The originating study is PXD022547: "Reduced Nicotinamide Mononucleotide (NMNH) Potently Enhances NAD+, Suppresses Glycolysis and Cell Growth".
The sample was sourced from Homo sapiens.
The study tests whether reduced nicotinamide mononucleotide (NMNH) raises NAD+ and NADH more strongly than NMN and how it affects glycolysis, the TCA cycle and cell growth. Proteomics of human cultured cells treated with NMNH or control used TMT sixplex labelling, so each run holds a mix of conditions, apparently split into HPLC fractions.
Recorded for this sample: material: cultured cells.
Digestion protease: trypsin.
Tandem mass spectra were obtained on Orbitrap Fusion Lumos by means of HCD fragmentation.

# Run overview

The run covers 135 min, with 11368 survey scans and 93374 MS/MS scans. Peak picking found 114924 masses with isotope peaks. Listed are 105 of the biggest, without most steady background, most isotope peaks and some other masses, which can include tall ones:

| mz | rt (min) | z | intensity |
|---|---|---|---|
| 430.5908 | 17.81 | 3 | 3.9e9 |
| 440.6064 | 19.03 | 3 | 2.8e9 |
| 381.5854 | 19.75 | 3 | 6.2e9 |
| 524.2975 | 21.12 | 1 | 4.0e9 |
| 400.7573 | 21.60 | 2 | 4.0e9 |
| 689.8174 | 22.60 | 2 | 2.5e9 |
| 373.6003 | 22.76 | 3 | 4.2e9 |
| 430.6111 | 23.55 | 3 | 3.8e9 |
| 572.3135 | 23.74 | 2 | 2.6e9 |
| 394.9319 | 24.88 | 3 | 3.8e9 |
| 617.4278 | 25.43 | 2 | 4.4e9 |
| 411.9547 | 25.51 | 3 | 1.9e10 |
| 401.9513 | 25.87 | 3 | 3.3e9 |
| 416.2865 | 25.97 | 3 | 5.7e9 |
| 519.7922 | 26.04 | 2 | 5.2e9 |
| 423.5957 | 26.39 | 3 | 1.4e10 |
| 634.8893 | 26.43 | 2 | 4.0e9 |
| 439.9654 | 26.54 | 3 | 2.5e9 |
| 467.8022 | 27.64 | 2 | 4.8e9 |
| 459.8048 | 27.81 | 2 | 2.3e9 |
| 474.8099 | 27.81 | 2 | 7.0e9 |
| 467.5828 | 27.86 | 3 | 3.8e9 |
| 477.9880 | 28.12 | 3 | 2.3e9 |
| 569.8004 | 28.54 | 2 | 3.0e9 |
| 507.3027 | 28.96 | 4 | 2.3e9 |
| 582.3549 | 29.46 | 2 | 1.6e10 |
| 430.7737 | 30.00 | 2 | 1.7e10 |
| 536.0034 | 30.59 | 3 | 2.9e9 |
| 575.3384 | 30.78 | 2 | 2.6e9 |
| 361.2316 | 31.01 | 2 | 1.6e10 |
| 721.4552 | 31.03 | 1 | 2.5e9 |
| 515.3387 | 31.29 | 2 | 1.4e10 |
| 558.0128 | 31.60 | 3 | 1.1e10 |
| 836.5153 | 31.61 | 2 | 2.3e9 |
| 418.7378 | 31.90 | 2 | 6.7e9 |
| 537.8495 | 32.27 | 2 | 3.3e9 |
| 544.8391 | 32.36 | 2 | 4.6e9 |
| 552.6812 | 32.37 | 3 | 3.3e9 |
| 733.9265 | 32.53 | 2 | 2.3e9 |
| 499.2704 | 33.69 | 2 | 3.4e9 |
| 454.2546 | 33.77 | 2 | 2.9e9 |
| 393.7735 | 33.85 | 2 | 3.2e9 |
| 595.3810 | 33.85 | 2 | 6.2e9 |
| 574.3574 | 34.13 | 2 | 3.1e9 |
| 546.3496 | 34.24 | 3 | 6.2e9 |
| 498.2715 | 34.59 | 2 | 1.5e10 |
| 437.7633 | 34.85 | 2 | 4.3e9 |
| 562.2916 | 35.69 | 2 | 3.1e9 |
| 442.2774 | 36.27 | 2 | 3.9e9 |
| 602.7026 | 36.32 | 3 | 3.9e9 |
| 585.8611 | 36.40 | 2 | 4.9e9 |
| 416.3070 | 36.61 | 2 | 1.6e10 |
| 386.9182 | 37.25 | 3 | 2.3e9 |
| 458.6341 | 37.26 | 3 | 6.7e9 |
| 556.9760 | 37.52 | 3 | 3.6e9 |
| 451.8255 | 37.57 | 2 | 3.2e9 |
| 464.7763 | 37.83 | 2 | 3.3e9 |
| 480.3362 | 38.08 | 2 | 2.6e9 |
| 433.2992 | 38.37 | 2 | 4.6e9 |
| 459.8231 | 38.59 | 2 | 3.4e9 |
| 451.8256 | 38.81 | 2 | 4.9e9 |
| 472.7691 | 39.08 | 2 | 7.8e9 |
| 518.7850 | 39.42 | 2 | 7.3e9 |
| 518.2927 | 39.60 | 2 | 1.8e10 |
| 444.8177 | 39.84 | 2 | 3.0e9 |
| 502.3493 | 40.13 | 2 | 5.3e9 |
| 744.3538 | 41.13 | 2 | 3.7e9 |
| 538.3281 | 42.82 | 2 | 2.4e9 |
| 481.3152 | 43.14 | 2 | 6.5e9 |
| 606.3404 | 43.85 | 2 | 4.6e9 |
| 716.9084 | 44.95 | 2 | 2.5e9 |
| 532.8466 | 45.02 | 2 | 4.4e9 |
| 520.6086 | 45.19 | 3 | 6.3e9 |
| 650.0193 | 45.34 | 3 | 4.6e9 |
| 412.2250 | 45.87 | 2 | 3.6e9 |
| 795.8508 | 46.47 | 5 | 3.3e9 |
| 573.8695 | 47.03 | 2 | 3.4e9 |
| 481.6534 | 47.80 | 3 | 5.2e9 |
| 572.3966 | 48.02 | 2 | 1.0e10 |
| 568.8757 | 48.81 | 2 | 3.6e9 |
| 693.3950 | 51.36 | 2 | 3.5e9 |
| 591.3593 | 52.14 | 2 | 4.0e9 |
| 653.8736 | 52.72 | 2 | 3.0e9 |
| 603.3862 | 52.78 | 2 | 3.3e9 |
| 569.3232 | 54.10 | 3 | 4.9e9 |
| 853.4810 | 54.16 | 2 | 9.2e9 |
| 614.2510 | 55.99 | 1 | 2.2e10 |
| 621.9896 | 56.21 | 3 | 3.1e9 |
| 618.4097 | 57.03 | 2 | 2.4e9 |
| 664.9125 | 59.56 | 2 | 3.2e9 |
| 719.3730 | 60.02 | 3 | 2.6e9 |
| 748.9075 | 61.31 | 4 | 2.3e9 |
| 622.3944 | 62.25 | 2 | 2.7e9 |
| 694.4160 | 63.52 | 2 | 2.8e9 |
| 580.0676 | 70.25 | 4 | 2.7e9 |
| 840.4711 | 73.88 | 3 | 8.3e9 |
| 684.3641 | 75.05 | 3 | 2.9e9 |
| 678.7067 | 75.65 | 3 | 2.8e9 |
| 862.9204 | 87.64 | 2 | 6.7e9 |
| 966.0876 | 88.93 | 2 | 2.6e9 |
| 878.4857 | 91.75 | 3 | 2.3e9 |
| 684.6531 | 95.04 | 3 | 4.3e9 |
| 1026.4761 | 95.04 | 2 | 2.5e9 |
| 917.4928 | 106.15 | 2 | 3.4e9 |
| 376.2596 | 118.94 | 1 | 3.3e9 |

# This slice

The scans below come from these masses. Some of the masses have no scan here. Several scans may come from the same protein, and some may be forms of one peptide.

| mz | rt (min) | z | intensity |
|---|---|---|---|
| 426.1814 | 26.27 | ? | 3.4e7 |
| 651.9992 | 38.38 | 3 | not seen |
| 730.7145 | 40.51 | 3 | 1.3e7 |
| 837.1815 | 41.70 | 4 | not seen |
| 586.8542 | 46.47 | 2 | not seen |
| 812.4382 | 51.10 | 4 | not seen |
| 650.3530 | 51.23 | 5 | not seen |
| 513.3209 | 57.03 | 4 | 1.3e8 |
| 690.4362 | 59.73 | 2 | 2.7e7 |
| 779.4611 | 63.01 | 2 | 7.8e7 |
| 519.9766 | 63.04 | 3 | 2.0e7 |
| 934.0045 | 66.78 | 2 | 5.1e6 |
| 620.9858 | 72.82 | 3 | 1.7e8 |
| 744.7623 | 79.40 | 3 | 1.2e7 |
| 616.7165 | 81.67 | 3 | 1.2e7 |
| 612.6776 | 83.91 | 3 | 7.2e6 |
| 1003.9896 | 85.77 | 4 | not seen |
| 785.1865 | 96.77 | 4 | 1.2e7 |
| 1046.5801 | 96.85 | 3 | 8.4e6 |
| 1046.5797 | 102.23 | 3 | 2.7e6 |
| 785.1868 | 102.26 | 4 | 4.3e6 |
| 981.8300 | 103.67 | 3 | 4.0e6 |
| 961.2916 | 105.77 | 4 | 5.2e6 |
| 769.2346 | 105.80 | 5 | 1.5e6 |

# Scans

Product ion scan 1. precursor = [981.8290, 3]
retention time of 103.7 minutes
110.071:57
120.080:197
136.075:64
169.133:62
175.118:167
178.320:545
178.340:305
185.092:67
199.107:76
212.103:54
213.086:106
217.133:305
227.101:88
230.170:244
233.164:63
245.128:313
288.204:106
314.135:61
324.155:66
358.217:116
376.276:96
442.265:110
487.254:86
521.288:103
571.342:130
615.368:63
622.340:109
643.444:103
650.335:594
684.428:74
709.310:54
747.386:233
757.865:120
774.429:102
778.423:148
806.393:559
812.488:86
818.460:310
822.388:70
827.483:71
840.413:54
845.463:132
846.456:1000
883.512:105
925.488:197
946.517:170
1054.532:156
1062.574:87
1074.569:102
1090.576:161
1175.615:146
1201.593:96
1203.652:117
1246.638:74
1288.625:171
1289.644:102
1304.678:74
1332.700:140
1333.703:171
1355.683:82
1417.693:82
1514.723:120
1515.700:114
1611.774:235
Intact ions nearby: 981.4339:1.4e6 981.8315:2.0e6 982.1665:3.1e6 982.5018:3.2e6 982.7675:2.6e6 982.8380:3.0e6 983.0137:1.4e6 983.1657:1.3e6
Rank 1: [TMT6plex]-YAGEPVPFIEPPESFEFYAQQLR 99%
Source protein: Leucine-rich PPR motif-containing protein, mitochondrial (LRPPRC, P42704)
Fragment ions:
120.08 imm(F)
136.08 imm(Y)
175.12 y1
199.11 int(EP-CO)
217.13 int(PF-CO)
227.10 int(EP)
230.17 whole tag
245.13 int(PF)
288.20 y2
314.14 int(PES)
324.16 int(EPP)
487.25 int(PFIE)
521.29 b3
622.34 a4
650.34 b4
747.39 b5
757.87 y12++
778.42 y6
806.39 y13++
818.46 a6
846.46 b6
925.49 y7
1054.53 y8
1062.57 a8
1090.58 b8
1201.59 y9
1203.65 b9
1288.63 y10
1332.70 b10
1333.70 b10 M+1
1514.72 y12
1611.77 y13

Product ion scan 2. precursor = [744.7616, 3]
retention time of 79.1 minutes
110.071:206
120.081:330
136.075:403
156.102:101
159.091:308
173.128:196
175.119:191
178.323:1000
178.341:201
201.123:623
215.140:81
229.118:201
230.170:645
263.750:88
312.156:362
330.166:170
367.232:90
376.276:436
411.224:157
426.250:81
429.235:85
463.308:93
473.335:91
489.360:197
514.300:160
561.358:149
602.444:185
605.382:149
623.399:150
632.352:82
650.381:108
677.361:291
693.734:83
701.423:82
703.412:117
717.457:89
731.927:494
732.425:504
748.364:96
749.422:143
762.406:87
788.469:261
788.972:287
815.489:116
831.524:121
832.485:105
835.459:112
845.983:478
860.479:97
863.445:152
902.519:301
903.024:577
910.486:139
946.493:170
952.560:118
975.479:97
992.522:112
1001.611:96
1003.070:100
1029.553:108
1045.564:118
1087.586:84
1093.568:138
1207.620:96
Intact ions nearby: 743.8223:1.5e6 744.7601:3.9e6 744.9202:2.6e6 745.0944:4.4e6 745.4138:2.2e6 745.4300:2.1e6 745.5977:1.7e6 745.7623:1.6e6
Rank 1: DITVLDLGC[Carbamidomethyl]GK[TMT6plex]GGDLLK[TMT6plex] 99%
Source protein: mRNA cap guanine-N(7) methyltransferase (RNMT, O43148)
Fragment ions:
201.12 a2
229.12 b2
230.17 whole tag
312.16 b3-H2O
330.17 b3
376.28 y1
411.22 b4-H2O
429.24 b4
489.36 y2
602.44 y3
623.40 y8++
703.41 y9++
731.93 y10++
732.43 y10++ M+1
788.47 y11++
788.97 y11++ M+1
831.52 y6
845.98 y12++
863.45 b15-H2O++
902.52 y13++
903.02 y13++ M+1

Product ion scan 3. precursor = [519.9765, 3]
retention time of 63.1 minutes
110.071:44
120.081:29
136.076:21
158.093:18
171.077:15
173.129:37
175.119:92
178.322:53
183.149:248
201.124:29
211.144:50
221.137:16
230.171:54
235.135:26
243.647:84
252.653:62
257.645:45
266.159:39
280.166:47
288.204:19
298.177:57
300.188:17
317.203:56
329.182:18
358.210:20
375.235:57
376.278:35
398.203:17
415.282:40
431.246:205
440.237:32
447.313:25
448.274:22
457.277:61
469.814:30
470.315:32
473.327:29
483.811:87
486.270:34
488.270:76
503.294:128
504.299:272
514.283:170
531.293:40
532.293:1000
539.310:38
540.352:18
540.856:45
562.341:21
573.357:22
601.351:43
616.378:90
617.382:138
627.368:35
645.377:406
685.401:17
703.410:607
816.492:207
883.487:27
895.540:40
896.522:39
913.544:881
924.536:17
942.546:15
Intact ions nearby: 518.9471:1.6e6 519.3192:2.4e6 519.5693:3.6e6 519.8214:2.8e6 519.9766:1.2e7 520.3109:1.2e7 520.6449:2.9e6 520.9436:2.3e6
Rank 1: [TMT6plex]-SNTLPISLQSIR 99%
Source protein: Leucine-rich PPR motif-containing protein, mitochondrial (LRPPRC, P42704)
Fragment ions:
158.09 y1-NH3
173.13 int(IS-CO)
175.12 y1
183.15 int(LP-CO)
201.12 int(IS)
211.14 int(LP)
230.17 whole tag
280.17 int(PIS-H2O)
288.20 y2
298.18 int(PIS)
317.20 b1
329.18 int(NTL)
358.21 y3-NH3
375.24 y3
431.25 b2
448.27 y8-H2O++
457.28 y8++
486.27 y4-NH3
503.29 y4
504.30 a3
514.28 b3-H2O
532.29 b3
616.38 y5
617.38 a4
627.37 b4-H2O
645.38 b4
685.40 y6-H2O
703.41 y6
816.49 y7
895.54 y8-H2O
896.52 y8-NH3
913.54 y8
924.54 b7-H2O
942.55 b7

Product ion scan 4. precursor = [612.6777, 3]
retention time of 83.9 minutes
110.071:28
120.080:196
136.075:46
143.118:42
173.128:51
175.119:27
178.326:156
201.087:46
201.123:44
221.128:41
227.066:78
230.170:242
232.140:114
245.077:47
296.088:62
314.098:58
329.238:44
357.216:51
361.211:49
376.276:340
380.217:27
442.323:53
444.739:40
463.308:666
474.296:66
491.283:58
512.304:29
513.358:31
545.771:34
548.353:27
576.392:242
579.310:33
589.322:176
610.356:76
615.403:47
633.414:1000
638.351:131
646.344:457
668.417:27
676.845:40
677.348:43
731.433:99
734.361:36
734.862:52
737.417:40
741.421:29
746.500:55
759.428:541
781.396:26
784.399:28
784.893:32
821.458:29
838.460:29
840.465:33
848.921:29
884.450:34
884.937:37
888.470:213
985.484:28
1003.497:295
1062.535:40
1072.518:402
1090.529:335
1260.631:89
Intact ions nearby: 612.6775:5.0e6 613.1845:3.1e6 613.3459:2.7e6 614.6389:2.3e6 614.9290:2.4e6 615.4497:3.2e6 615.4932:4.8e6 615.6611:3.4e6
Rank 1: [TMT6plex]-MLN[Deamidated]GLEDSIGLSK[TMT6plex] 99%
Source protein: Leucine-rich PPR motif-containing protein, mitochondrial (LRPPRC, P42704)
Fragment ions:
173.13 int(SI-CO)
201.12 int(SI)
227.07 int(ED-H2O)
230.17 whole tag
245.08 int(ED)
361.21 b1
376.28 y1
463.31 y2
474.30 b2
576.39 y3
589.32 b3
615.40 y4-H2O
633.41 y4
646.34 b4
731.43 a5
741.42 b5-H2O
746.50 y5
759.43 b5
888.47 b6
985.48 b7-H2O
1003.50 b7
1062.54 a8
1072.52 b8-H2O
1090.53 b8
1260.63 b10

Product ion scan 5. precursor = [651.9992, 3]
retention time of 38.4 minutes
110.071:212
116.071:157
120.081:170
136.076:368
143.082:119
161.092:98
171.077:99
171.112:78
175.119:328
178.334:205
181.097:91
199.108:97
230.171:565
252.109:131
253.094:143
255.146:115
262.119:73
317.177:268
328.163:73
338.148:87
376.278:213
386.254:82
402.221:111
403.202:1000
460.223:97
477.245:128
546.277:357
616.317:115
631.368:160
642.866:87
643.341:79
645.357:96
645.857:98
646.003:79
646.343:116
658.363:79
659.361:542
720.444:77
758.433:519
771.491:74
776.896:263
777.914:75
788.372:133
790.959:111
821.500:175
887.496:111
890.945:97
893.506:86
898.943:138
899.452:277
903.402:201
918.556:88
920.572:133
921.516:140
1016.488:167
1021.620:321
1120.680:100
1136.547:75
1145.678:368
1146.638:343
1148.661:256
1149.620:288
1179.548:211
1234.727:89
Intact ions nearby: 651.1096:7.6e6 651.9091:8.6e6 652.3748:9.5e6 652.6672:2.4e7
Rank 1: [TMT6plex]-GDGSIVYLDGDRTNSR 99%
Source protein: Deubiquitinating protein VCPIP1 (VCPIP1, Q96JH7)
Fragment ions:
136.08 imm(Y)
175.12 y1
230.17 whole tag
317.18 y5++
402.22 b2
403.20 y7++
460.22 y4-NH3
477.25 y4
546.28 b4
616.32 y5-NH3
631.37 a5
646.00 precursor-H2O+++
646.34 precursor-H2O+++ M+1
659.36 b5
758.43 b6
776.90 y14++
788.37 y7-NH3
903.40 y8-NH3
1016.49 y9-NH3
1179.55 y10-NH3

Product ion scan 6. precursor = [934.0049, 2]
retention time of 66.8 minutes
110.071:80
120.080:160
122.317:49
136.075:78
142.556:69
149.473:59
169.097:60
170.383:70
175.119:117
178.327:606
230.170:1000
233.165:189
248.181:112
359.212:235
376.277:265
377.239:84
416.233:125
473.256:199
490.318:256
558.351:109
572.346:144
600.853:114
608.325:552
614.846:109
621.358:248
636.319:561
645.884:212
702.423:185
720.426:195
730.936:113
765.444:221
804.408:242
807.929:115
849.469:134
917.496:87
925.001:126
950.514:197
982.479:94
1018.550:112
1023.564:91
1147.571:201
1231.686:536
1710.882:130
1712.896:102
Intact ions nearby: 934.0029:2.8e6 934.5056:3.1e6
Rank 1: [TMT6plex]-EGGYPALTEVMNK[TMT6plex] 99%
Source protein: Protein NipSnap homolog 2 (NIPSNAP2, O75323)
Fragment ions:
136.08 imm(Y)
169.10 int(PA)
230.17 whole tag
359.21 b1
376.28 y1
416.23 b2
473.26 b3
490.32 y2
608.33 a4
621.36 y3
636.32 b4
720.43 y4
804.41 b6
849.47 y5
917.50 b7
925.00 precursor-H2O++
950.51 y6
1147.57 b9
1231.69 y9

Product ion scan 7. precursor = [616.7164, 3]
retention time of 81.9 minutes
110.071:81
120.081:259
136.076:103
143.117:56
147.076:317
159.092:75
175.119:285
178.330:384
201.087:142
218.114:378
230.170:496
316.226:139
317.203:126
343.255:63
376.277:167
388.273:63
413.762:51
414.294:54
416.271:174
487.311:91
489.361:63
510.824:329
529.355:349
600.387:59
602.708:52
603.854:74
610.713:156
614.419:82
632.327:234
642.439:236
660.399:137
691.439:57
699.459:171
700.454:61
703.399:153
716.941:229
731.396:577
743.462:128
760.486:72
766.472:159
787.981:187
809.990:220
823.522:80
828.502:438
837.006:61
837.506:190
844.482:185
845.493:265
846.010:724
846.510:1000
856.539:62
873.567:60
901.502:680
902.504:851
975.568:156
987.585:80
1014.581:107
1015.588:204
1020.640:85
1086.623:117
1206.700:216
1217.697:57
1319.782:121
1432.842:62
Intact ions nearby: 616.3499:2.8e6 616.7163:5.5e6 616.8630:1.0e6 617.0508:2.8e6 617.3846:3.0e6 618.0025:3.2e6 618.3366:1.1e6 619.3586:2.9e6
Rank 1: [TMT6plex]-SVLIGEFLEK[TMT6plex]VR 99%
Source protein: mRNA cap guanine-N(7) methyltransferase (RNMT, O43148)
Fragment ions:
120.08 imm(F)
175.12 y1
230.17 whole tag
316.23 y3++
317.20 b1
388.27 a2
416.27 b2
510.82 y6++
529.36 b3
603.85 y8++
610.71 precursor-H2O+++
614.42 y3-NH3
642.44 b4
660.40 y9++
699.46 b5
716.94 y10++
743.46 y4-NH3
760.49 y4
766.47 y11++
787.98 b10++
828.50 b6
837.51 b11++
856.54 y5-NH3
873.57 y5
975.57 b7
1020.64 y6
1206.70 y8
1217.70 b9
1319.78 y9

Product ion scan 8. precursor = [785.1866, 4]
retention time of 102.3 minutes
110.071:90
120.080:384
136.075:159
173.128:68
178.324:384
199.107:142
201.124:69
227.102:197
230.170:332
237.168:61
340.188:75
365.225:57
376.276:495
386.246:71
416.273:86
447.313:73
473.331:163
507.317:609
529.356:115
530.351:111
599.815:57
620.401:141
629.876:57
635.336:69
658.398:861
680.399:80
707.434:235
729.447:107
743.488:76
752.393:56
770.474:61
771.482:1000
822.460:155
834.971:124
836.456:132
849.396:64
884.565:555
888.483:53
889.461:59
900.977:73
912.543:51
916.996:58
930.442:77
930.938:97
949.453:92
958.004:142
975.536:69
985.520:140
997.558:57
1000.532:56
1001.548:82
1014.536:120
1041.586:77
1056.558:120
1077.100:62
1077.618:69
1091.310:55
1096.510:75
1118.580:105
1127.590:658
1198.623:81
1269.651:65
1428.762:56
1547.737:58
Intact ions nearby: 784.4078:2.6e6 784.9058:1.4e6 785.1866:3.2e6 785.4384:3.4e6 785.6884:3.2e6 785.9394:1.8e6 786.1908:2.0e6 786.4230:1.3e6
Rank 1: [TMT6plex]-SVLELIPELNEK[TMT6plex]EEAYN[Deamidated]SLMK[TMT6plex] 99%
Source protein: Leucine-rich PPR motif-containing protein, mitochondrial (LRPPRC, P42704)
Fragment ions:
136.08 imm(Y)
173.13 int(SL-CO)
199.11 int(PE-CO)
201.12 int(SL)
227.10 int(PE)
230.17 whole tag
340.19 int(IPE)
376.28 y1
416.27 b2
507.32 y2
529.36 b3
620.40 y3
658.40 b4
707.43 y4
743.49 a5
771.48 b5
822.46 y5
836.46 y10++
884.57 b6
900.98 y11++
912.54 b12++
958.00 y12++
985.52 y6
1014.54 y13++
1041.59 b14++
1056.56 y7
1077.10 b15++
1118.58 y15-H2O++
1127.59 y15++

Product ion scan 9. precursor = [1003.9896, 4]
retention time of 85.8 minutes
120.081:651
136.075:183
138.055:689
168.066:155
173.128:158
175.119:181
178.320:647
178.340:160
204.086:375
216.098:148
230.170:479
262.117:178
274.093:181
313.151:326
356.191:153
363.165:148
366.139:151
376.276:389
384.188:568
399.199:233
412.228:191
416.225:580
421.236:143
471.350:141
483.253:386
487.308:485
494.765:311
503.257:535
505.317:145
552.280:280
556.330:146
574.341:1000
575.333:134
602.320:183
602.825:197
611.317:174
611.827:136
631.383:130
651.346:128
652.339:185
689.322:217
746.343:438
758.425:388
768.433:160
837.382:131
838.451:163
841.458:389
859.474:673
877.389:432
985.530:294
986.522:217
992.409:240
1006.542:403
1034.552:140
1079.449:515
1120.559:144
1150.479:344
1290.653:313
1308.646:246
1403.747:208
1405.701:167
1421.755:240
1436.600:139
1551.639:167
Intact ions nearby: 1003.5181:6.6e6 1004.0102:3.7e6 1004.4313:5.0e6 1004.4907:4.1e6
Rank 1: [TMT6plex]-SAVSPSTFNTSIPTNAVSVVSSVDSAQASDMGGESPGSR 90%
Source protein: Lipopolysaccharide-responsive and beige-like anchor protein (LRBA, P50851)
Fragment ions:
120.08 imm(F)
175.12 y1
216.10 int(NT)
230.17 whole tag
262.12 int(FN)
313.15 int(PTN)
363.17 int(TFN)
384.19 int(PTNA)
399.20 y4-NH3
416.23 y4
483.25 int(PTNAV)
487.31 b3
503.26 y5
556.33 b4-H2O
574.34 b4
689.32 y7
746.34 y8
758.43 b6
841.46 b7-H2O
859.47 b7
877.39 y9
992.41 y10
1006.54 b8
1079.45 y11
1150.48 y12
1290.65 b11-H2O
1403.75 b12-H2O
1421.76 b12
1436.60 y15
1551.64 y16

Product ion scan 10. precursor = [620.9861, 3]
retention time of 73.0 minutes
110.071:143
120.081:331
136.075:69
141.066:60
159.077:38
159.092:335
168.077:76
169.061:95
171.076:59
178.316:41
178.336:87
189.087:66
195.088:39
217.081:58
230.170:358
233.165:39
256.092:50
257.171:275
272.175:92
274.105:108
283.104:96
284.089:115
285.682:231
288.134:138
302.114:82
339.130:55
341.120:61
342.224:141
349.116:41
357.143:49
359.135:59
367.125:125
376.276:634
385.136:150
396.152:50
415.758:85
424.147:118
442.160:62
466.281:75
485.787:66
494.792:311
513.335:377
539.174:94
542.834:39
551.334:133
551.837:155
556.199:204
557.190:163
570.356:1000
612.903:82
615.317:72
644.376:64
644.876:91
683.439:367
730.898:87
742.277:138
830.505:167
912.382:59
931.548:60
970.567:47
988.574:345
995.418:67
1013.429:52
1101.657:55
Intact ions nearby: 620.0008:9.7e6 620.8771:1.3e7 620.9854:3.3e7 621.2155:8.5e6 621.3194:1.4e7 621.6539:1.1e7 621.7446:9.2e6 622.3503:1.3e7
Rank 1: none found

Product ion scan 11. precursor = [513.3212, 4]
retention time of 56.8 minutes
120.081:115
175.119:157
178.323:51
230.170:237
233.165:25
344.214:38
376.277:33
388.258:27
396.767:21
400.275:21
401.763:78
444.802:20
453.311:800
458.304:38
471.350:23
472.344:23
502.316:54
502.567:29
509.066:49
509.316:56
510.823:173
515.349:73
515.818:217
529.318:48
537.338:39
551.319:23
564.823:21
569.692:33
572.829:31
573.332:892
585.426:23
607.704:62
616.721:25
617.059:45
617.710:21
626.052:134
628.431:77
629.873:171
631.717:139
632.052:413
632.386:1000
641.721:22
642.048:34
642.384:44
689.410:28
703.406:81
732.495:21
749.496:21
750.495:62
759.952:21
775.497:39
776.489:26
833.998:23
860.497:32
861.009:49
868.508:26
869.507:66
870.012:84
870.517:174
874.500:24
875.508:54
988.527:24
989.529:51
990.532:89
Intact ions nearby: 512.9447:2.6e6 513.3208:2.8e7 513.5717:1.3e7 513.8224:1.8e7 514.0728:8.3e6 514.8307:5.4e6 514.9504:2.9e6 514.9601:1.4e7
Rank 1: [TMT6plex]-NTK[TMT6plex]LDDLFLK[TMT6plex]R 99%
Source protein: Leucine-rich PPR motif-containing protein, mitochondrial (LRPPRC, P42704)
Fragment ions:
120.08 imm(F)
175.12 y1
230.17 whole tag
344.21 b1
388.26 y4-NH3++
396.77 y4++
401.76 b3++
444.80 y5-NH3++
453.31 y5++
458.30 b4++
471.35 int(K[TMT6plex]L)
502.32 y6-NH3++
509.07 precursor-NH3++++
509.32 precursor-NH3++++ M+1
510.82 y6++
515.35 y2-NH3
515.82 b5++
564.82 b6-NH3++
569.69 y10+++
573.33 b6++
626.05 b10+++
628.43 y3-NH3
629.87 b7++
703.41 b8++
759.95 b9++
775.50 y4-NH3

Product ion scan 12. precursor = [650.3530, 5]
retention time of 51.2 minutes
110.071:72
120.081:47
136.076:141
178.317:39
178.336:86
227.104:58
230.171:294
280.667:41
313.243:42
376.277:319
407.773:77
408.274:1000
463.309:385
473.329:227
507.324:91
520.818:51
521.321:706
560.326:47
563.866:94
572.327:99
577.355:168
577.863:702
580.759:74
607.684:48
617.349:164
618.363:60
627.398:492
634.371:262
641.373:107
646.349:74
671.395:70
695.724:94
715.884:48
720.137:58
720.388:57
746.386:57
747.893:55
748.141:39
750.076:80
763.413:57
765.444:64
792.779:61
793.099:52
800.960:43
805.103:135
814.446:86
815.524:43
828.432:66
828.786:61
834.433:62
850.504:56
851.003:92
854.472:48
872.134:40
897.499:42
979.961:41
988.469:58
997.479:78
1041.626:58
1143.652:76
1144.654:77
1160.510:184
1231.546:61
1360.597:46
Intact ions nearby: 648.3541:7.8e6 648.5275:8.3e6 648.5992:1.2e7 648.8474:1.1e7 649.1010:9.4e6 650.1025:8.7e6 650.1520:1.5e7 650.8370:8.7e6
Rank 1: [TMT6plex]-K[TMT6plex]LDPEIVPEEK[TMT6plex]DC[Carbamidomethyl]GDAEGNSK[TMT6plex] at M+1 99%
Source protein: mRNA cap guanine-N(7) methyltransferase (RNMT, O43148)
Fragment ions:
227.10 int(PE)
230.17 whole tag
280.67 y3-NH3++
376.28 y1
408.27 b3++
463.31 y2
521.32 b5++
560.33 y3-NH3
577.36 y3
577.86 b6++
617.35 y4-NH3
627.40 b7++
634.37 y4
746.39 y5-NH3
763.41 y5
805.10 b15+++
828.43 int(PEEK[TMT6plex]D)
828.79 b16+++
988.47 y14-H2O++
997.48 y14++
1041.63 b5

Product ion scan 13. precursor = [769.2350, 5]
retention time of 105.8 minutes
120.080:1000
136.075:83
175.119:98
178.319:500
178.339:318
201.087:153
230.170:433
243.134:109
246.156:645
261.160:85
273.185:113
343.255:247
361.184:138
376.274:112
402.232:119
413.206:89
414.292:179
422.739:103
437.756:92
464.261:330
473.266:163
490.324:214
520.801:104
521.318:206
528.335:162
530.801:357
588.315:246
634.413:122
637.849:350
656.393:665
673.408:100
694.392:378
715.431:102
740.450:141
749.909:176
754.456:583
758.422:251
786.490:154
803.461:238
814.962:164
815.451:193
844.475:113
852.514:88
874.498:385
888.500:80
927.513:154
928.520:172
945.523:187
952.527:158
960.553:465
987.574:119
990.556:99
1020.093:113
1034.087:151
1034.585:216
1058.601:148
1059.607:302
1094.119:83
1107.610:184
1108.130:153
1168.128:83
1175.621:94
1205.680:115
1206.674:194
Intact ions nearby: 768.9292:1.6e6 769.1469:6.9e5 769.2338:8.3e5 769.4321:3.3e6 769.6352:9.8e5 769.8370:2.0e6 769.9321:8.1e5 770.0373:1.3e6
Rank 1: [TMT6plex]-LANQFAIYK[TMT6plex]PVTDFFLQLVDAGK[TMT6plex]VDDAR 99%
Source protein: Leucine-rich PPR motif-containing protein, mitochondrial (LRPPRC, P42704)
Fragment ions:
120.08 imm(F)
136.08 imm(Y)
175.12 y1
230.17 whole tag
246.16 y2
261.16 int(FL)
343.26 b1
361.18 y3
413.21 int(PVTD)
414.29 b2
528.34 b3
530.80 y8++
588.32 y9++
634.41 int(IYK[TMT6plex])
637.85 y10++
656.39 b4
694.39 y11++
749.91 y12-NH3++
754.46 b9++
758.42 y12++
803.46 b5
814.96 y13++
852.51 b11++
874.50 b6
888.50 y14++
952.53 y21+++
960.55 b13++
987.57 b7
1034.09 b14++
1034.59 b14++ M+1
1168.13 y19++
1175.62 y9

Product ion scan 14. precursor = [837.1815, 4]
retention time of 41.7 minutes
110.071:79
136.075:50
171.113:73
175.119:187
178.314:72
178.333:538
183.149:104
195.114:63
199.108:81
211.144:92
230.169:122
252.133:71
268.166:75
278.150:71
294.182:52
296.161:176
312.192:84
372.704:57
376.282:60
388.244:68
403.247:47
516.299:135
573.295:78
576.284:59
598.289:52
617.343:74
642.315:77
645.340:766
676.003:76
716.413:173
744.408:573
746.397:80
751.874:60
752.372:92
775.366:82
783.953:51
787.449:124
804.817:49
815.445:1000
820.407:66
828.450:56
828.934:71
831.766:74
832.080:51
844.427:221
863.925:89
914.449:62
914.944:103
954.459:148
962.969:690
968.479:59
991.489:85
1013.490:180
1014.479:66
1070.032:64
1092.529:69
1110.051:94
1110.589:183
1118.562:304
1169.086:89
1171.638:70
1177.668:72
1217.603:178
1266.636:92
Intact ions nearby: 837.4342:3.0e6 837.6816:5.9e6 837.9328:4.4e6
Rank 1: [TMT6plex]-GTQEVAPPTPLTPTSHTANTSPRPVSGMER 99%
Source protein: Casein kinase I isoform delta (CSNK1D, P48730)
Fragment ions:
110.07 imm(H)
171.11 int(VA)
175.12 y1
183.15 int(PL-CO)
195.11 int(PP)
199.11 int(PT)
211.14 int(PL)
230.17 whole tag
268.17 int(VAP)
278.15 int(PPT-H2O)
294.18 int(TPL-H2O)
296.16 int(PPT)
312.19 int(TPL)
388.24 b2
516.30 b3
576.28 y16+++
617.34 a4
642.32 y18+++
645.34 b4
676.00 y19+++
716.41 a5
744.41 b5
751.87 y14++
752.37 y14++ M+1
775.37 y7
787.45 a6
815.45 b6
820.41 y15++
844.43 y24+++
863.93 y16++
914.45 y17++
914.94 y17++ M+1
954.46 y18-NH3++
962.97 y18++
1013.49 y19++
1070.03 y20++
1110.05 y21-NH3++
1110.59 b9
1118.56 y21++
1169.09 y22++
1217.60 y23++

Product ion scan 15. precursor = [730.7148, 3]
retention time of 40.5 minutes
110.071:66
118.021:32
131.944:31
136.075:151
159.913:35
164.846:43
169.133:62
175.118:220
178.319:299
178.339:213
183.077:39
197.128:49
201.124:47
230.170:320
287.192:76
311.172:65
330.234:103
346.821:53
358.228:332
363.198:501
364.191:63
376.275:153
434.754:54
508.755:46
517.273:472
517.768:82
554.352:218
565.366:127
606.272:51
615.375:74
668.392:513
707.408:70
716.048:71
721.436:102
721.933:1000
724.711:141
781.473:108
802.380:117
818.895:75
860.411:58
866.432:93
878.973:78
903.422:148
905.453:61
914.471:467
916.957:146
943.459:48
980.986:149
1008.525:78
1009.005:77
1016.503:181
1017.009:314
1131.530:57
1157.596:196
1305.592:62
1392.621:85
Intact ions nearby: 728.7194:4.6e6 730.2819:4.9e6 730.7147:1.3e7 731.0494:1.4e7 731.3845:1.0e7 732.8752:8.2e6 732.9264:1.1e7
Rank 1: [TMT6plex]-GAPVNISSSDLTGRQDTSR 90%
Source protein: Casein kinase I isoform delta (CSNK1D, P48730)
Fragment ions:
169.13 int(PV-CO)
175.12 y1
197.13 int(PV)
201.12 int(IS)
230.17 whole tag
287.19 b1
311.17 int(PVN)
330.23 a2
358.23 b2
363.20 y3
508.76 y9-NH3++
517.27 y9++
554.35 b4
668.39 b5
724.71 precursor-H2O+++
781.47 b6
802.38 y7-NH3
818.90 y15++
903.42 y8-NH3
914.47 b16++
916.96 y17++
1016.50 y9-NH3
1131.53 y10-NH3
1157.60 b10
1305.59 y12-NH3
1392.62 y13-NH3

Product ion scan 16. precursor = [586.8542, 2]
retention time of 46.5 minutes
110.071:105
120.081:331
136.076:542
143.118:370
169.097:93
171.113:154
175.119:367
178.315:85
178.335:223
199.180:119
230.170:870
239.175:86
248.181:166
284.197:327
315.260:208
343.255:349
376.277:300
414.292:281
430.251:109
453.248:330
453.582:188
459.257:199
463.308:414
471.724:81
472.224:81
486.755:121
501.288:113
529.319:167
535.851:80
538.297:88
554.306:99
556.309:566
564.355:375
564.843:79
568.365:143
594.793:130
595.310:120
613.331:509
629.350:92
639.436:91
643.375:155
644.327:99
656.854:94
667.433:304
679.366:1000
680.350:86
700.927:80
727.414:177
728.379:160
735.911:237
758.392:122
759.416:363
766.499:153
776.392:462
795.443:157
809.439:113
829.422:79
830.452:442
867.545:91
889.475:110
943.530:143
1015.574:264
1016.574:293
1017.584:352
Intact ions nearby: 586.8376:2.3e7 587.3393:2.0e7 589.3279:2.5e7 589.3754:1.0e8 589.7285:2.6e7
Rank 1: [TMT6plex]-IAPGVVTMR 99%
Source protein: Deubiquitinating protein VCPIP1 (VCPIP1, Q96JH7)
Fragment ions:
175.12 y1
230.17 whole tag
315.26 a1
343.26 b1
414.29 b2
568.37 b4
639.44 a5
667.43 b5
759.42 y7
766.50 b6
830.45 y8
867.55 b7

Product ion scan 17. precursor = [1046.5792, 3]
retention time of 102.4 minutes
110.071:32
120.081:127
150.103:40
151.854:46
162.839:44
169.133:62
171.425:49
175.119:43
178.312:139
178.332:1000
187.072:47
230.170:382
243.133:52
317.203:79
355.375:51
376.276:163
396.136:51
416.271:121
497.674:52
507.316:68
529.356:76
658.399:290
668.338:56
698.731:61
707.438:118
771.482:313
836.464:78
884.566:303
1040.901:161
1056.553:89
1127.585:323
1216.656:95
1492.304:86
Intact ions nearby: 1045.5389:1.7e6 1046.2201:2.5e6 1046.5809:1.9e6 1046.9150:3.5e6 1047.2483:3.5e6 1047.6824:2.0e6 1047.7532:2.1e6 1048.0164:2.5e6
The same neutral mass as scan 8, in a different charge state and at about the same time. Shared peaks include scan 8's b5, b6, y1, y2, y4, y7, y10++ and y15++.
Rank 1: [TMT6plex]-SVLELIPELNEK[TMT6plex]EEAYN[Deamidated]SLMK[TMT6plex] 90% / [TMT6plex]-SVLELIPELN[Deamidated]EK[TMT6plex]EEAYNSLMK[TMT6plex] 5%
Positional isomers that this scan does not fully resolve.
Source protein: Leucine-rich PPR motif-containing protein, mitochondrial (LRPPRC, P42704)
Fragment ions, taking the likeliest candidate:
230.17 whole tag
243.13 int(LE)
317.20 b1
376.28 y1
416.27 b2
507.32 y2
529.36 b3
658.40 b4
707.44 y4
771.48 b5
836.46 y10++
884.57 b6
1040.90 precursor-NH3+++
1056.55 y7
1127.59 y15++

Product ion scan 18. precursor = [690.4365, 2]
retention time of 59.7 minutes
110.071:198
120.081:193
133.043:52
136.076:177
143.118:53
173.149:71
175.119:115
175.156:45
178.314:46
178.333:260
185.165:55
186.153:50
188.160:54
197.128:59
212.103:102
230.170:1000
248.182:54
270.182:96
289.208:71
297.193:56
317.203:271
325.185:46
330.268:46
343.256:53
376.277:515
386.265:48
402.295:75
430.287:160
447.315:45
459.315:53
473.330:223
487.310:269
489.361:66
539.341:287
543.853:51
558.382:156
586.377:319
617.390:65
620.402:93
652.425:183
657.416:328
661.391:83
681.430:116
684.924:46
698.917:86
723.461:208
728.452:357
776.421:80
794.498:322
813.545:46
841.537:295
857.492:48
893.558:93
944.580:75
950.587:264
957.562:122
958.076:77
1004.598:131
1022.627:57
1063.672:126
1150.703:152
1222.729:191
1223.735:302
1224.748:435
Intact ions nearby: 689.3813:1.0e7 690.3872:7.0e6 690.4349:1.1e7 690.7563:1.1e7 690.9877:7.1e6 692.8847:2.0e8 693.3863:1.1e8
Rank 1: [TMT6plex]-SLGVAALYK[TMT6plex] 99%
Source protein: Cytochrome c oxidase subunit 6C (COX6C, P09669)
Fragment ions:
136.08 imm(Y)
230.17 whole tag
270.18 int(LGV)
289.21 a1
317.20 b1
376.28 y1
402.30 a2
430.29 b2
459.32 a3
487.31 b3
539.34 y2
558.38 a4
586.38 b4
652.43 y3
657.42 b5
681.43 precursor-H2O++
723.46 y4
728.45 b6
794.50 y5
813.55 a7
841.54 b7
950.59 y7
1004.60 b8
1063.67 y8

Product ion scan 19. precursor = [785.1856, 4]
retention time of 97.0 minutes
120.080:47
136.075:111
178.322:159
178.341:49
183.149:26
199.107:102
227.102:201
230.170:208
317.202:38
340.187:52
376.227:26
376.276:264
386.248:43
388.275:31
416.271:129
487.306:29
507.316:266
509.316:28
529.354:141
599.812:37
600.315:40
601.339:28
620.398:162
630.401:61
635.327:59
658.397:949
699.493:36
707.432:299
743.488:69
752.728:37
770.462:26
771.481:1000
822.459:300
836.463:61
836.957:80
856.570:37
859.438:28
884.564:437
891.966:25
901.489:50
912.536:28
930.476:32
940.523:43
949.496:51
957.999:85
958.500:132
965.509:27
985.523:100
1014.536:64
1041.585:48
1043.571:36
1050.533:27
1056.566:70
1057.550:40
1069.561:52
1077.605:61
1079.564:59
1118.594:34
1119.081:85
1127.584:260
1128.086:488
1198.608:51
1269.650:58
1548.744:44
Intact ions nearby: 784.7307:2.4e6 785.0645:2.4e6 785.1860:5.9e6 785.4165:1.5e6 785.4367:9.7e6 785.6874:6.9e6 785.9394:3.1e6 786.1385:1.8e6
Same neutral mass as scan 17, at another charge, but 5 min earlier. Shared peaks include scan 17's b5, b6, y1, y2, y4, y7, y10++ and y15++.
Rank 1: [TMT6plex]-SVLELIPELNEK[TMT6plex]EEAYN[Deamidated]SLMK[TMT6plex] 99%
Source protein: Leucine-rich PPR motif-containing protein, mitochondrial (LRPPRC, P42704)
Fragment ions:
136.08 imm(Y)
199.11 int(PE-CO)
227.10 int(PE)
230.17 whole tag
317.20 b1
340.19 int(IPE)
376.28 y1
388.28 a2
416.27 b2
487.31 int(EK[TMT6plex])
507.32 y2
529.35 b3
620.40 y3
630.40 a4
658.40 b4
707.43 y4
743.49 a5
771.48 b5
822.46 y5
836.46 y10++
856.57 a6
884.56 b6
891.97 y11-H2O++
940.52 int(PELNEK[TMT6plex])
958.00 y12++
958.50 y12++ M+1
985.52 y6
1014.54 y13++
1041.59 b14++
1056.57 y7
1119.08 y15-NH3++
1127.58 y15++
1128.09 y15++ M+1

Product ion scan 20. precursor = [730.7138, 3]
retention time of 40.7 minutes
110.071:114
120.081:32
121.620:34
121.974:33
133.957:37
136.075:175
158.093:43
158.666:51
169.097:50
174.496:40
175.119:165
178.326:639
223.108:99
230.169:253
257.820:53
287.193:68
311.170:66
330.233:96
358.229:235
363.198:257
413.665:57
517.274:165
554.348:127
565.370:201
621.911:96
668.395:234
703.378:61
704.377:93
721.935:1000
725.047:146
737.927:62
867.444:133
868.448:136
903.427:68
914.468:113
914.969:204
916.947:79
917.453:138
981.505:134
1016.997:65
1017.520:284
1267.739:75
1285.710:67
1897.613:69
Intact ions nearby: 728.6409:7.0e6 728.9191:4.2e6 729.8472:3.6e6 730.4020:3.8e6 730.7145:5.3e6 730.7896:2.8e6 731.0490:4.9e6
Same precursor as scan 15 and at about the same time. The peaks in common include that scan's b2, b4, b5, b16++, y1, y3, y9++ and y17++.
Rank 1: [TMT6plex]-GAPVNISSSDLTGRQDTSR 90%
Source protein: Casein kinase I isoform delta (CSNK1D, P48730)
Fragment ions:
158.09 y1-NH3
175.12 y1
230.17 whole tag
287.19 b1
311.17 int(PVN)
330.23 a2
358.23 b2
363.20 y3
517.27 y9++
554.35 b4
668.40 b5
725.05 precursor-NH3+++
868.45 y16++
903.43 y8-NH3
914.47 b16++
914.97 b16++ M+1
916.95 y17++
917.45 y17++ M+1

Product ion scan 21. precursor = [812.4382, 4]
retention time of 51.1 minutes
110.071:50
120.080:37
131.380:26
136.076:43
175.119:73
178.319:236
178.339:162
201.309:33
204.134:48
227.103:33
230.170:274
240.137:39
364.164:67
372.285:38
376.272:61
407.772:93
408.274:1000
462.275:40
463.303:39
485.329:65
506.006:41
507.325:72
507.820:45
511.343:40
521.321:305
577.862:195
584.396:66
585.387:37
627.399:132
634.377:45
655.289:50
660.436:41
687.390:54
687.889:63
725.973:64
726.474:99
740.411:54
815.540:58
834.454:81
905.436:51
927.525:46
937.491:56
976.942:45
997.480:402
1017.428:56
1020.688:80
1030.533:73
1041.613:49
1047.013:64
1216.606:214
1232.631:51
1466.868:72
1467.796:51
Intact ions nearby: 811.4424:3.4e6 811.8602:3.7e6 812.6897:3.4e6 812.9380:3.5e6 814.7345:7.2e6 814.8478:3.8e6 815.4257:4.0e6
Rank 1: [TMT6plex]-K[TMT6plex]LDPEIVPEEK[TMT6plex]DC[Carbamidomethyl]GDAEGNSK[TMT6plex] 90%
Source protein: mRNA cap guanine-N(7) methyltransferase (RNMT, O43148)
Fragment ions:
227.10 int(PE)
230.17 whole tag
376.27 y1
408.27 b3++
463.30 y2
521.32 b5++
577.86 b6++
627.40 b7++
634.38 y4
815.54 b3
834.45 y6
997.48 y14++
1047.01 y15++
1216.61 y18++

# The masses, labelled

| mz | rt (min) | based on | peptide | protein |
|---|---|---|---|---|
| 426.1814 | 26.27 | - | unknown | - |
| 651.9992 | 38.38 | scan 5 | [TMT6plex]-GDGSIVYLDGDRTNSR | VCPIP1 |
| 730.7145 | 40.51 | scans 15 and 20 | [TMT6plex]-GAPVNISSSDLTGRQDTSR | CSNK1D |
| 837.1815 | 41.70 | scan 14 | [TMT6plex]-GTQEVAPPTPLTPTSHTANTSPRPVSGMER | CSNK1D |
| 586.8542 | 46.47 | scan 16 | [TMT6plex]-IAPGVVTMR | VCPIP1 |
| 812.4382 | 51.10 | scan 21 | [TMT6plex]-K[TMT6plex]LDPEIVPEEK[TMT6plex]DC[Carbamidomethyl]GDAEGNSK[TMT6plex] | RNMT |
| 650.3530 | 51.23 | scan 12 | [TMT6plex]-K[TMT6plex]LDPEIVPEEK[TMT6plex]DC[Carbamidomethyl]GDAEGNSK[TMT6plex] at M+1 | RNMT |
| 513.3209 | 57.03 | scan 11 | [TMT6plex]-NTK[TMT6plex]LDDLFLK[TMT6plex]R | LRPPRC |
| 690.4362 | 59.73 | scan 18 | [TMT6plex]-SLGVAALYK[TMT6plex] | COX6C |
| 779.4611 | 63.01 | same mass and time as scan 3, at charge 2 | [TMT6plex]-SNTLPISLQSIR | LRPPRC |
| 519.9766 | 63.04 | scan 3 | [TMT6plex]-SNTLPISLQSIR | LRPPRC |
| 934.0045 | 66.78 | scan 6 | [TMT6plex]-EGGYPALTEVMNK[TMT6plex] | NIPSNAP2 |
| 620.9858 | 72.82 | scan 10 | unknown | - |
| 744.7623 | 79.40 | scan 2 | DITVLDLGC[Carbamidomethyl]GK[TMT6plex]GGDLLK[TMT6plex] | RNMT |
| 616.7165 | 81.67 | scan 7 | [TMT6plex]-SVLIGEFLEK[TMT6plex]VR | RNMT |
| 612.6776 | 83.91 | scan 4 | [TMT6plex]-MLN[Deamidated]GLEDSIGLSK[TMT6plex] | LRPPRC |
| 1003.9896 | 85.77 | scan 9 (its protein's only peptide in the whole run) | [TMT6plex]-SAVSPSTFNTSIPTNAVSVVSSVDSAQASDMGGESPGSR | LRBA (rests on one peptide) |
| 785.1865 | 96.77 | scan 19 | [TMT6plex]-SVLELIPELNEK[TMT6plex]EEAYN[Deamidated]SLMK[TMT6plex] | LRPPRC |
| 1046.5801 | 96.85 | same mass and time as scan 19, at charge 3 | [TMT6plex]-SVLELIPELNEK[TMT6plex]EEAYN[Deamidated]SLMK[TMT6plex] | LRPPRC |
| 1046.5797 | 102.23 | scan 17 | [TMT6plex]-SVLELIPELNEK[TMT6plex]EEAYN[Deamidated]SLMK[TMT6plex] (site uncertain) | LRPPRC |
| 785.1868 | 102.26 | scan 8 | [TMT6plex]-SVLELIPELNEK[TMT6plex]EEAYN[Deamidated]SLMK[TMT6plex] | LRPPRC |
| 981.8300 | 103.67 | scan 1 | [TMT6plex]-YAGEPVPFIEPPESFEFYAQQLR | LRPPRC |
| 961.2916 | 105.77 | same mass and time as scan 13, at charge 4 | [TMT6plex]-LANQFAIYK[TMT6plex]PVTDFFLQLVDAGK[TMT6plex]VDDAR | LRPPRC |
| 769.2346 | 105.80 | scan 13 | [TMT6plex]-LANQFAIYK[TMT6plex]PVTDFFLQLVDAGK[TMT6plex]VDDAR | LRPPRC |

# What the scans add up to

- Scans 1, 3, 4, 8, 11, 13, 17 and 19: 6 peptides of Leucine-rich PPR motif-containing protein, mitochondrial (LRPPRC, P42704). These scans cover residues 530-541, 1164-1176, 1244-1271, 1306-1326, 1348-1358 and 1365-1387 of its 1394 residues.
- Scans 2, 7, 12 and 21: 3 peptides of mRNA cap guanine-N(7) methyltransferase (RNMT, O43148). These scans cover residues 83-103, 181-192 and 198-214 of its 476 residues.
- Scans 5 and 16: 2 peptides of Deubiquitinating protein VCPIP1 (VCPIP1, Q96JH7). These scans cover residues 551-566 and 1084-1092 of its 1222 residues.
- Scans 14, 15 and 20: 2 peptides of Casein kinase I isoform delta (CSNK1D, P48730). These scans cover residues 336-365 and 376-394 of its 415 residues.